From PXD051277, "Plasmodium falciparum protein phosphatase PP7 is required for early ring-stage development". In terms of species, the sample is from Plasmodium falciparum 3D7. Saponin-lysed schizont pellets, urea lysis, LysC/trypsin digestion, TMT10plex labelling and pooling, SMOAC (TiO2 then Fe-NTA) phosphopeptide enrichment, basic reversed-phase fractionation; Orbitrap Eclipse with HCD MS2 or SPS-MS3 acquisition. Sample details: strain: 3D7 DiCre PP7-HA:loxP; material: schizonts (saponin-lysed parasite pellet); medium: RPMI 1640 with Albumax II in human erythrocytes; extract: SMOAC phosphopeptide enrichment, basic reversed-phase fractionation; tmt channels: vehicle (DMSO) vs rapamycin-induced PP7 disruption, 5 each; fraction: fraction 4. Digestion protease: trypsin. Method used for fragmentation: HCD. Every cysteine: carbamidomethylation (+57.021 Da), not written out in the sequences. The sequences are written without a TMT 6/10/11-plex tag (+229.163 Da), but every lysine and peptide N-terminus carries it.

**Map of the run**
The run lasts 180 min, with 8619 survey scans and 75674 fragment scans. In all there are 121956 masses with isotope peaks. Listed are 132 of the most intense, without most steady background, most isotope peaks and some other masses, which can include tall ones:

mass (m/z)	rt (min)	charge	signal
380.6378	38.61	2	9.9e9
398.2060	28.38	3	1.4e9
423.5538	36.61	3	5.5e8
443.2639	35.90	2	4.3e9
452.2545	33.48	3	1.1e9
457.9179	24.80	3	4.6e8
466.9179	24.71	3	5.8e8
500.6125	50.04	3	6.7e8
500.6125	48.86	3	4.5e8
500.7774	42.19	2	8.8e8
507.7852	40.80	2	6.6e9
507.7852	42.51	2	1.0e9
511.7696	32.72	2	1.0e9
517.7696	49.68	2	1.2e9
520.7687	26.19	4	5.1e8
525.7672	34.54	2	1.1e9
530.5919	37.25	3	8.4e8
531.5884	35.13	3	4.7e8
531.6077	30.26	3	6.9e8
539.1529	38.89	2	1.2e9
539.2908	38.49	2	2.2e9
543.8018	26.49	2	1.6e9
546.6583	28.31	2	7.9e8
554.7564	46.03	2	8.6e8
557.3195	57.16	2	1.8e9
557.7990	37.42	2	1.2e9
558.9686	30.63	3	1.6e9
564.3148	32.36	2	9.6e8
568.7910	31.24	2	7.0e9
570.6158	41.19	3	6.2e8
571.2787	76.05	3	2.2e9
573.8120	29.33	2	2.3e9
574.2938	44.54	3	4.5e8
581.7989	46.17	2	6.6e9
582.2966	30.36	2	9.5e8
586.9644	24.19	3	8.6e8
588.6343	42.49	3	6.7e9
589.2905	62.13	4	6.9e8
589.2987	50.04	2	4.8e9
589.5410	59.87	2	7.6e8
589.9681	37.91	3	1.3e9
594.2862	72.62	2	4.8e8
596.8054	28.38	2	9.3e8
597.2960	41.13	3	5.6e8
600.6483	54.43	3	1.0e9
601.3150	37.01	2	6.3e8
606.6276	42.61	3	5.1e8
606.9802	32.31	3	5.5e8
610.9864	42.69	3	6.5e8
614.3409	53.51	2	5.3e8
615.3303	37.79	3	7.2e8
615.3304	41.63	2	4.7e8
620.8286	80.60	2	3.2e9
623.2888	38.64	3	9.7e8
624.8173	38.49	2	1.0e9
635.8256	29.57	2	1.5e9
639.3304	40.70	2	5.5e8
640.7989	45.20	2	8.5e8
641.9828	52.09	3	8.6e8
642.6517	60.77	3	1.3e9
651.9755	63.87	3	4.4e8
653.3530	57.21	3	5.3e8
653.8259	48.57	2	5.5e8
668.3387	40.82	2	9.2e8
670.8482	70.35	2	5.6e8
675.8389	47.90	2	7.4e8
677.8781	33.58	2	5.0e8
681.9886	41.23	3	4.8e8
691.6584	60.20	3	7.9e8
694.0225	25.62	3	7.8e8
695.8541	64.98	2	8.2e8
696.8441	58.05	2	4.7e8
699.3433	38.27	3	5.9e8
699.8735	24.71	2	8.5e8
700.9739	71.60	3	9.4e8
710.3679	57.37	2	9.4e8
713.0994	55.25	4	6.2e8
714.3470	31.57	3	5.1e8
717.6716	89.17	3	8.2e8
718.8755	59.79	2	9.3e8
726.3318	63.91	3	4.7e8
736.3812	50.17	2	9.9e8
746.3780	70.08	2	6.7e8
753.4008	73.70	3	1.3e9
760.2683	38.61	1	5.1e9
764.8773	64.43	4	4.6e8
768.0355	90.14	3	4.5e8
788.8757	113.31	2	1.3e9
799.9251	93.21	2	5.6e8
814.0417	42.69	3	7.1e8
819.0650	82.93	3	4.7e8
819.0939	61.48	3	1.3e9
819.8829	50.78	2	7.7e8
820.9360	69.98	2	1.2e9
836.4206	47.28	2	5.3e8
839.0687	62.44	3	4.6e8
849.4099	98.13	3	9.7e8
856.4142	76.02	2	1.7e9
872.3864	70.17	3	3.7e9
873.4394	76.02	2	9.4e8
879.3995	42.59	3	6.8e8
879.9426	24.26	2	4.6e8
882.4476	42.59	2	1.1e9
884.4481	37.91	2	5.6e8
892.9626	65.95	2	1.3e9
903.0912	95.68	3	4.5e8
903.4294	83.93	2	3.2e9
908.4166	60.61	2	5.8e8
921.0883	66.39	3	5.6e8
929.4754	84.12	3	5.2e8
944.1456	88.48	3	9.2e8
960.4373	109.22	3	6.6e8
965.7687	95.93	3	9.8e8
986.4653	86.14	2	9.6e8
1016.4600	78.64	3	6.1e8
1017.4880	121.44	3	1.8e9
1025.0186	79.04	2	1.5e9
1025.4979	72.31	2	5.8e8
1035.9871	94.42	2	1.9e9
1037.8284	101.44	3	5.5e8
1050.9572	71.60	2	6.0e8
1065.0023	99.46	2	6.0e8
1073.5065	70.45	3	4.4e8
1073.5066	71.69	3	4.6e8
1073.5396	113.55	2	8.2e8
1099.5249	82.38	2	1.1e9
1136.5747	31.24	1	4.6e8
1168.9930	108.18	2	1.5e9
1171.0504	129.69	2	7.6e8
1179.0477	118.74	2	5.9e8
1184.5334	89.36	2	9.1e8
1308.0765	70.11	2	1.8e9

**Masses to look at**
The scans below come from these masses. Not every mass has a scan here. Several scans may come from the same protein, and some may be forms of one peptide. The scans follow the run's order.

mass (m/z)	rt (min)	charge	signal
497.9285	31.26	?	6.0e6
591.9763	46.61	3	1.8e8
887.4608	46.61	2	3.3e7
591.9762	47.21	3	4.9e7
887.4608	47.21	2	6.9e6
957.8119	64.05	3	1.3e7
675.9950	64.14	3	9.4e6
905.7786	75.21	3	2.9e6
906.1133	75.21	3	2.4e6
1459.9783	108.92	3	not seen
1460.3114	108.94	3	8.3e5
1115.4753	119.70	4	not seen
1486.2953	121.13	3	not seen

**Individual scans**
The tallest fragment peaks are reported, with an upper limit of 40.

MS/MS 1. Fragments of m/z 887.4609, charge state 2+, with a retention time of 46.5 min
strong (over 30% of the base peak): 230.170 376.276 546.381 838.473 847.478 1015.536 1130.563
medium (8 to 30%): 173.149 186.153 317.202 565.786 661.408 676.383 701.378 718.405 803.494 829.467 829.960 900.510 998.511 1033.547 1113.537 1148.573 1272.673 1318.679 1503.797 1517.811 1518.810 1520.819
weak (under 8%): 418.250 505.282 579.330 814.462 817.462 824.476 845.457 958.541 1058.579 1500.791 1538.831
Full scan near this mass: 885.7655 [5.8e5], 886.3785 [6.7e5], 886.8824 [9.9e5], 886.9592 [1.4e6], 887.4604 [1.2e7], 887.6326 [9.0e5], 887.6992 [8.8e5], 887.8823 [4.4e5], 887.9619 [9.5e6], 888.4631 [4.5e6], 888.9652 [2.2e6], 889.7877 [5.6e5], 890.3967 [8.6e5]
Labelled peaks: y1 376.276, y3 546.381, y4 661.408, b1 317.202, b2 418.250, b3 505.282, b5 718.405, y6-H3PO4 845.457, y7-H3PO4 958.541, b5-NH3 701.378, b6-NH3 814.462, b7-H3PO4 900.510, b8-H3PO4 1015.536, b9-H3PO4 1130.563, b9-H3PO4^2+ 565.786, precursor-H3PO4^2+ 838.473, whole tag 230.170
Best hit: STSGRLS[Phospho]DDGIK, probability 0.99
Protein: Ribonucleoside-diphosphate reductase (PF3D7_1437200, Q8IL94)

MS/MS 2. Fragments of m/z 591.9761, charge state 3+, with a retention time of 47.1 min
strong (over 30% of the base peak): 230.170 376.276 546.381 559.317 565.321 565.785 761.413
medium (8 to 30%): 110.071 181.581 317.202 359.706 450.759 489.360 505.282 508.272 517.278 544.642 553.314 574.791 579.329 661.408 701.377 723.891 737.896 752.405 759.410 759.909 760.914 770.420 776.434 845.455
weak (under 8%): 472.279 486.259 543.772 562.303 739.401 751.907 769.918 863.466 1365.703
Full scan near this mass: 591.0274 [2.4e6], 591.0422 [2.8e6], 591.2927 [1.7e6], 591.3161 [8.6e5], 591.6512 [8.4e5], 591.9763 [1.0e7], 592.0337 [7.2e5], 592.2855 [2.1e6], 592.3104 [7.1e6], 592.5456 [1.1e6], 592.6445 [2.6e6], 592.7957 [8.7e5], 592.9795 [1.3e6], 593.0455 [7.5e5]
The same neutral mass as scan 1, at another charge. Recurring here: scan 1's b1, b3, y1, y3 and y4.
Labelled peaks: y1 376.276, y2 489.360, y3 546.381, y4 661.408, y5 776.434, b1 317.202, b3 505.282, b4 562.303, b5^2+ 359.706, y5-NH3 759.410, y6-H3PO4 845.455, b5-NH3 701.377, b7-H3PO4^2+ 450.759, b8-H3PO4^2+ 508.272, b9-H3PO4^2+ 565.785, precursor-H3PO4^3+ 559.317, whole tag 230.170
Best hit: STSGRLS[Phospho]DDGIK, probability 0.99
Protein: Ribonucleoside-diphosphate reductase (PF3D7_1437200, Q8IL94)

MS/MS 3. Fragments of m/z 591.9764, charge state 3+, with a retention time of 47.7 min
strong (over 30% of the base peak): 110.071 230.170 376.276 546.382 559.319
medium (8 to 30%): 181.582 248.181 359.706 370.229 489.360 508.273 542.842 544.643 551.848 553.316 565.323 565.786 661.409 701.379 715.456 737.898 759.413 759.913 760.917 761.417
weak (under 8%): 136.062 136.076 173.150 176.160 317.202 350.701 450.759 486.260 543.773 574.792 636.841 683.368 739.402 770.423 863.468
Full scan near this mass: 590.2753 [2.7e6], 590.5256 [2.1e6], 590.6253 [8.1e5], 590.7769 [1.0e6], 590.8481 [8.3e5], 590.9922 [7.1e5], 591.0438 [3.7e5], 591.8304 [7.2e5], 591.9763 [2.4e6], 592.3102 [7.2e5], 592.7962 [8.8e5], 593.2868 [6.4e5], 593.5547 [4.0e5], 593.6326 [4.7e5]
Labelled peaks: y1 376.276, y2 489.360, y3 546.382, y4 661.409, y6 863.468, b1 317.202, y5-NH3 759.413, b5-H3PO4^2+ 350.701, b7-H3PO4^2+ 450.759, b8-H3PO4^2+ 508.273, b9-H3PO4^2+ 565.786, precursor-H3PO4^3+ 559.319, whole tag 230.170
Best hit: ST[Phospho]SGRLSDDGIK, probability 0.40 / STS[Phospho]GRLSDDGIK, probability 0.35 / STSGRLS[Phospho]DDGIK, probability 0.20
The doubt is over which residue is modified.
Protein: Ribonucleoside-diphosphate reductase (PF3D7_1437200, Q8IL94)

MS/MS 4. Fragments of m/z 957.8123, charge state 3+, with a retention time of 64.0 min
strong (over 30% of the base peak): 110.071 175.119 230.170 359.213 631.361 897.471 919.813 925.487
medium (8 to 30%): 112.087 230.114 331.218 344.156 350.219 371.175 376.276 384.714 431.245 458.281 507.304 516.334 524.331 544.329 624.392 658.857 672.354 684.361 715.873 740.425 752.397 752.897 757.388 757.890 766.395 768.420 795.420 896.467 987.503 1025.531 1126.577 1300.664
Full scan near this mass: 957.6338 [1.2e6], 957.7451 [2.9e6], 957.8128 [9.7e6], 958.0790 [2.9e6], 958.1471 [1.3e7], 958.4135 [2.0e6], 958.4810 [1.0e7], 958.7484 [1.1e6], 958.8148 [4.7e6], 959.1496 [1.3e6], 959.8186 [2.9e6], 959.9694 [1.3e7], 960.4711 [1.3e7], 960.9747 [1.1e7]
Labelled peaks: y1 175.119, y2 331.218, y11^2+ 672.354, y12^2+ 715.873, b1 359.213, b2 458.281, y4-NH3 524.331, y5-NH3 684.361, y7-NH3 897.471, y8-NH3 1025.531, y9-NH3 1126.577, b12-H3PO4^2+ 766.395, b16-H3PO4^2+ 987.503, int TQN 344.156, int CPL 371.175, imm R-NH3 112.087, whole tag 230.170
Best hit: EVS[Phospho]RETISTESTVTQNVCPLRR, probability 0.35 / EVSRET[Phospho]ISTESTVTQNVCPLRR, probability 0.15 / EVSRETIS[Phospho]TESTVTQNVCPLRR, probability 0.15 / EVSRETISTES[Phospho]TVTQNVCPLRR, probability 0.10 / something unlisted, probability 0.25
The doubt is over which residue is modified.
Protein: Ribonucleoside-diphosphate reductase (PF3D7_1437200, Q8IL94), if the peptide is right

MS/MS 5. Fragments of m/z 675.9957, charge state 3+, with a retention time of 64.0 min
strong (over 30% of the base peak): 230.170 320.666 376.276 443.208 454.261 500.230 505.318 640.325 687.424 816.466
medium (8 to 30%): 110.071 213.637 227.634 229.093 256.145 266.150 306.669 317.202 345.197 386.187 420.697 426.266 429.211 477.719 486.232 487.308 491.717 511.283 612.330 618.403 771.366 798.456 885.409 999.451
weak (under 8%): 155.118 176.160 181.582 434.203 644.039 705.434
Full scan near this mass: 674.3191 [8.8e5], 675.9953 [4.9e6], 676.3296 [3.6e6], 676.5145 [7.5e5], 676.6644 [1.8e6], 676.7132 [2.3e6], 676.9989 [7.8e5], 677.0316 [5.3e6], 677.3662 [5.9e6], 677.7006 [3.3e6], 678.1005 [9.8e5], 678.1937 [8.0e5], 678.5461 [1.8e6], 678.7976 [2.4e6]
Labelled peaks: y1 376.276, y2 505.318, y3 618.403, b1 317.202, b2 454.261, b2^2+ 227.634, b3 511.283, b3^2+ 256.145, b4 640.325, b4^2+ 320.666, b5 771.366, b5^2+ 386.187, b6 885.409, b6^2+ 443.208, b7 999.451, b7^2+ 500.230, y2-H2O 487.308, y4-H3PO4 687.424, y5-H3PO4 816.466, b6-H2O^2+ 434.203, b7-NH3^2+ 491.717, a2 426.266, a4 612.330, int NN 229.093, imm H 110.071, whole tag 230.170
Best hit: SHGEMNNLES[Phospho]IEK, probability 0.99
Protein: SAC3 domain-containing protein, putative (PF3D7_0602600, C6KSM6)

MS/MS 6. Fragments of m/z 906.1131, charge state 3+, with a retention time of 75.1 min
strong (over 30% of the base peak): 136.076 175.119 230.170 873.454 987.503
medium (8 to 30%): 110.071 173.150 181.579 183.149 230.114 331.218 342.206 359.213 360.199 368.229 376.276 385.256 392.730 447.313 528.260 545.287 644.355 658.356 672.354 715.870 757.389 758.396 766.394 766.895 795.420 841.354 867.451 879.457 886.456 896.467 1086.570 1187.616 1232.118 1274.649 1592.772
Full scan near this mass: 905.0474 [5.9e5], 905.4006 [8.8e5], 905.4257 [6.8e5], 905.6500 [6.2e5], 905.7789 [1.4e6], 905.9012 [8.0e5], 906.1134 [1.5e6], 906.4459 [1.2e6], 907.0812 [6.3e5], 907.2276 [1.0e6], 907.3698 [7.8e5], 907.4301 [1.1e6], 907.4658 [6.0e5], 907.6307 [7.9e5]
Labelled peaks: y1 175.119, y3 385.256, y4 545.287, y5 644.355, y6 758.396, y7 886.456, y8 987.503, y9 1086.570, y10 1187.616, y11 1274.649, b1 359.213, y3-NH3 368.229, y4-NH3 528.260, b4-H3PO4^2+ 342.206, b10-H3PO4^2+ 672.354, b11-H3PO4^2+ 715.870, b12-H3PO4^2+ 766.394, a1 331.218, int TQ 230.114, whole tag 230.170, b12-H3PO4^2+ 13C 766.895
Best hit: EVS[Phospho]RETISTESTVTQNVCPLR via the M+1 peak, probability 0.85 / EVSRET[Phospho]ISTESTVTQNVCPLR via the M+1 peak, probability 0.05
The doubt is over which residue is modified.
Protein: Ribonucleoside-diphosphate reductase (PF3D7_1437200, Q8IL94)

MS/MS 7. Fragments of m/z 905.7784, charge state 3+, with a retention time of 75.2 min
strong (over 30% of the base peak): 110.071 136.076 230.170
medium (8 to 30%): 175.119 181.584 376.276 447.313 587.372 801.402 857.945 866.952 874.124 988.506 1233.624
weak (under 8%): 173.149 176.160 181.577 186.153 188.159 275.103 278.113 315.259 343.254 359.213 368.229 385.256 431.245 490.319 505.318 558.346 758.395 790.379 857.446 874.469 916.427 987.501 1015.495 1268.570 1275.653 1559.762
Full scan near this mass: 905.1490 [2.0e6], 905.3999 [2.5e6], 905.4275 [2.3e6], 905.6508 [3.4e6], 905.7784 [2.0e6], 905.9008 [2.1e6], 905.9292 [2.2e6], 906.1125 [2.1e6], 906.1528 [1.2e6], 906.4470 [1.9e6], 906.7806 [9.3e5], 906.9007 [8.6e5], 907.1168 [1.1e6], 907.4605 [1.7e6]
Labelled peaks: y1 175.119, y3 385.256, y6 758.395, y8 987.501, b1 359.213, y3-NH3 368.229, whole tag 230.170
Best hit: EVSRETISTES[Phospho]TVTQNVCPLR, probability 0.20 / EVSRETISTEST[Phospho]VTQNVCPLR, probability 0.15 / EVSRETIS[Phospho]TESTVTQNVCPLR, probability 0.15 / EVS[Phospho]RETISTESTVTQNVCPLR, probability 0.15 / something unlisted, probability 0.35
The doubt is over which residue is modified.
Protein: Ribonucleoside-diphosphate reductase (PF3D7_1437200, Q8IL94), if the peptide is right

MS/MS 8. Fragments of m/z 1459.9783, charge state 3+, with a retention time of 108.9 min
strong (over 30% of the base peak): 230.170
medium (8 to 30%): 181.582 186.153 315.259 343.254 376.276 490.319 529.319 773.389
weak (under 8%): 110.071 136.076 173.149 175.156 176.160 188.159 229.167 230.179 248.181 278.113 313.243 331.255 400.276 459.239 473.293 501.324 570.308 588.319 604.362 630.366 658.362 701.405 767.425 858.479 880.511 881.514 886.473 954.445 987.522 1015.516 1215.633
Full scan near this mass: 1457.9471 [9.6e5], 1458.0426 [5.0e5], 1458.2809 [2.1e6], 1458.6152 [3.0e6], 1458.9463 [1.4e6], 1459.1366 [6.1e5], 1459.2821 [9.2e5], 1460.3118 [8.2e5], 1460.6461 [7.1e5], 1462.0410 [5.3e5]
Labelled peaks: y1 376.276, y2 490.319, y3 604.362, y4 767.425, y5 880.511, b1 343.254, b2 400.276, b3 529.319, b4 658.362, b5 773.389, b6 886.473, b7 1015.516, y2-NH3 473.293, a1 315.259, a3 501.324, a4 630.366, a6 858.479, a7 987.522, int NY 278.113, int DKD 588.319, imm Y 136.076, whole tag 230.170, y5 13C 881.514
Best hit: LGEEDLEY[Phospho]NSDNYDKDDYSDEDGNYLYNNK via the M+1 peak, probability 0.20 / LGEEDLEYNSDNYDKDDYS[Phospho]DEDGNYLYNNK via the M+1 peak, probability 0.15 / LGEEDLEYNS[Phospho]DNYDKDDYSDEDGNYLYNNK via the M+1 peak, probability 0.15 / LGEEDLEYNSDNYDKDDYSDEDGNY[Phospho]LYNNK via the M+1 peak, probability 0.15 / something unlisted, probability 0.35
The doubt is over which residue is modified.
Protein: SAC3 domain-containing protein, putative (PF3D7_0602600, C6KSM6), if the peptide is right

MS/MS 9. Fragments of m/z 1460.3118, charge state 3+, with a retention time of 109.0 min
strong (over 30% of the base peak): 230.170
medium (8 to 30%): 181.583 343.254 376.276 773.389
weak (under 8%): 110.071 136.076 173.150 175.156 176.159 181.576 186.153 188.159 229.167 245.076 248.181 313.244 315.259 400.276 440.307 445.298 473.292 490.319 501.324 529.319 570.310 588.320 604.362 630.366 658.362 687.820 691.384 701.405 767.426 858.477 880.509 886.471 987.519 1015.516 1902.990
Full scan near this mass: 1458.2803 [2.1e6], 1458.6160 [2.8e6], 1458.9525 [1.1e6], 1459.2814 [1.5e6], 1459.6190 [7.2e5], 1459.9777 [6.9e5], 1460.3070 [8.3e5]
Labelled peaks: y1 376.276, y2 490.319, y3 604.362, y4 767.426, y5 880.509, b1 343.254, b2 400.276, b3 529.319, b4 658.362, b5 773.389, b6 886.471, b7 1015.516, y2-NH3 473.292, a1 315.259, a3 501.324, a4 630.366, a6 858.477, a7 987.519, int DKD 588.320, imm Y 136.076, whole tag 230.170
Best hit: LGEEDLEY[Phospho]NSDNYDKDDYSDEDGNYLYNNK via the M+2 peak, probability 0.20 / LGEEDLEYNSDNYDKDDYS[Phospho]DEDGNYLYNNK via the M+2 peak, probability 0.20 / LGEEDLEYNS[Phospho]DNYDKDDYSDEDGNYLYNNK via the M+2 peak, probability 0.15 / LGEEDLEYNSDNYDKDDYSDEDGNY[Phospho]LYNNK via the M+2 peak, probability 0.10 / something unlisted, probability 0.35
The doubt is over which residue is modified.
Protein: SAC3 domain-containing protein, putative (PF3D7_0602600, C6KSM6), if the peptide is right

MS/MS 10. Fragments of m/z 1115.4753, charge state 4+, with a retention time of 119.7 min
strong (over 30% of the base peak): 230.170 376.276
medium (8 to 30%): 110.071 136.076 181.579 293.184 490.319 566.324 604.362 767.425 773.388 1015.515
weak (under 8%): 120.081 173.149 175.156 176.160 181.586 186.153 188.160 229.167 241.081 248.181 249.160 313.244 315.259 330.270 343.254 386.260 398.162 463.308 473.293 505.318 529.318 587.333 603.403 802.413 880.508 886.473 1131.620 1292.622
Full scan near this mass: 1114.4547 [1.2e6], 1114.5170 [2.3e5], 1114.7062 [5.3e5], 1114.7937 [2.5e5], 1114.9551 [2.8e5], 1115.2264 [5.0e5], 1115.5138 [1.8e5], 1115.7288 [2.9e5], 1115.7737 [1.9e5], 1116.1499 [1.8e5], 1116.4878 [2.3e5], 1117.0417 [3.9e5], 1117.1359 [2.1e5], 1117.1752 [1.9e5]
Labelled peaks: y1 376.276, y2 490.319, y3 604.362, y4 767.425, y5 880.508, b1 343.254, b3 529.318, b5 773.388, b6 886.473, b7 1015.515, b9 1292.622, y2-NH3 473.293, y3-NH3 587.333, a1 315.259, imm Y 136.076, whole tag 230.170
Best hit: LGEEDLEYNS[Phospho]DNYDKDDYS[Phospho]DEDGNYLYNNK via the M+2 peak, probability 0.20 / LGEEDLEYNS[Phospho]DNYDKDDYSDEDGNY[Phospho]LYNNK via the M+2 peak, probability 0.10 / LGEEDLEYNSDNYDKDDYS[Phospho]DEDGNY[Phospho]LYNNK via the M+2 peak, probability 0.10 / LGEEDLEYNS[Phospho]DNYDKDDY[Phospho]SDEDGNYLYNNK via the M+2 peak, probability 0.10 / something unlisted, probability 0.50
The doubt is over which residue is modified.
Protein: SAC3 domain-containing protein, putative (PF3D7_0602600, C6KSM6), if the peptide is right

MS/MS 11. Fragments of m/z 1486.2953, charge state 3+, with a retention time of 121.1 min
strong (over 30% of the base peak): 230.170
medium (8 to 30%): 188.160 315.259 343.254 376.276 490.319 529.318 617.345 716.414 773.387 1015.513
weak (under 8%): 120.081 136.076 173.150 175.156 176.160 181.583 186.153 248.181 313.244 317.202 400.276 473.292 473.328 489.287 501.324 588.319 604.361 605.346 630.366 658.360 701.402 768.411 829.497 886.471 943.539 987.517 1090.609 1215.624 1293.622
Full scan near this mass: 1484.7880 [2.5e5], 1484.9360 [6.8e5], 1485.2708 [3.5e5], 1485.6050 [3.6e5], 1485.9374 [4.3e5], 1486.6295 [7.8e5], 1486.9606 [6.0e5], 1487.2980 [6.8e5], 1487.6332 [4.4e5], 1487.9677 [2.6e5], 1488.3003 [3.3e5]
Labelled peaks: y1 376.276, y2 490.319, y3 604.361, b1 343.254, b2 400.276, b3 529.318, b4 658.360, b5 773.387, b6 886.471, b7 1015.513, y2-NH3 473.292, a1 315.259, a3 501.324, a4 630.366, a7 987.517, int DKD 588.319, imm Y 136.076, whole tag 230.170
Best hit: LGEEDLEY[Phospho]NSDNYDKDDYSDEDGNY[Phospho]LYNNK, probability 0.05 / LGEEDLEY[Phospho]NSDNYDKDDYSDEDGNYLY[Phospho]NNK, probability 0.05 / LGEEDLEYNS[Phospho]DNYDKDDYS[Phospho]DEDGNYLYNNK, probability 0.05 / LGEEDLEYNSDNYDKDDYS[Phospho]DEDGNYLY[Phospho]NNK, probability 0.05 / something unlisted, probability 0.80
The doubt is over which residue is modified.
Protein: SAC3 domain-containing protein, putative (PF3D7_0602600, C6KSM6), if the peptide is right

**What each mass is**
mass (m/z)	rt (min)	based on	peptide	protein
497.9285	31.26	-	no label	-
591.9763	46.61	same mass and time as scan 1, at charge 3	STSGRLS[Phospho]DDGIK	Ribonucleoside-diphosphate reductase (Q8IL94)
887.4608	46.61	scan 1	STSGRLS[Phospho]DDGIK	Ribonucleoside-diphosphate reductase (Q8IL94)
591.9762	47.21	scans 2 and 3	STSGRLS[Phospho]DDGIK	Ribonucleoside-diphosphate reductase (Q8IL94)
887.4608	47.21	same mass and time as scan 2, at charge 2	STSGRLS[Phospho]DDGIK	Ribonucleoside-diphosphate reductase (Q8IL94)
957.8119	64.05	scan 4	EVS[Phospho]RETISTESTVTQNVCPLRR (only a guess)	Ribonucleoside-diphosphate reductase (Q8IL94), if the peptide is right
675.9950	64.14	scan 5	SHGEMNNLES[Phospho]IEK	SAC3 domain-containing protein, putative (C6KSM6)
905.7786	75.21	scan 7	EVSRETISTES[Phospho]TVTQNVCPLR (only a guess)	Ribonucleoside-diphosphate reductase (Q8IL94), if the peptide is right
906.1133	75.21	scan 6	EVS[Phospho]RETISTESTVTQNVCPLR via the M+1 peak (site uncertain)	Ribonucleoside-diphosphate reductase (Q8IL94)
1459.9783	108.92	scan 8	LGEEDLEY[Phospho]NSDNYDKDDYSDEDGNYLYNNK via the M+1 peak (only a guess)	SAC3 domain-containing protein, putative (C6KSM6), if the peptide is right
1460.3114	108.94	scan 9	LGEEDLEY[Phospho]NSDNYDKDDYSDEDGNYLYNNK via the M+2 peak (only a guess)	SAC3 domain-containing protein, putative (C6KSM6), if the peptide is right
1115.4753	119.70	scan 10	LGEEDLEYNS[Phospho]DNYDKDDYS[Phospho]DEDGNYLYNNK via the M+2 peak (only a guess)	SAC3 domain-containing protein, putative (C6KSM6), if the peptide is right
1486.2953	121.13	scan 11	LGEEDLEY[Phospho]NSDNYDKDDYSDEDGNY[Phospho]LYNNK (only a guess)	SAC3 domain-containing protein, putative (C6KSM6), if the peptide is right

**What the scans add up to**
- Scans 1, 2, 3 and 6: 2 peptides of Ribonucleoside-diphosphate reductase (PF3D7_1437200, Q8IL94). These scans cover residues 20-31 and 815-835 of its 847 residues. Scans 4 and 7 may belong here too.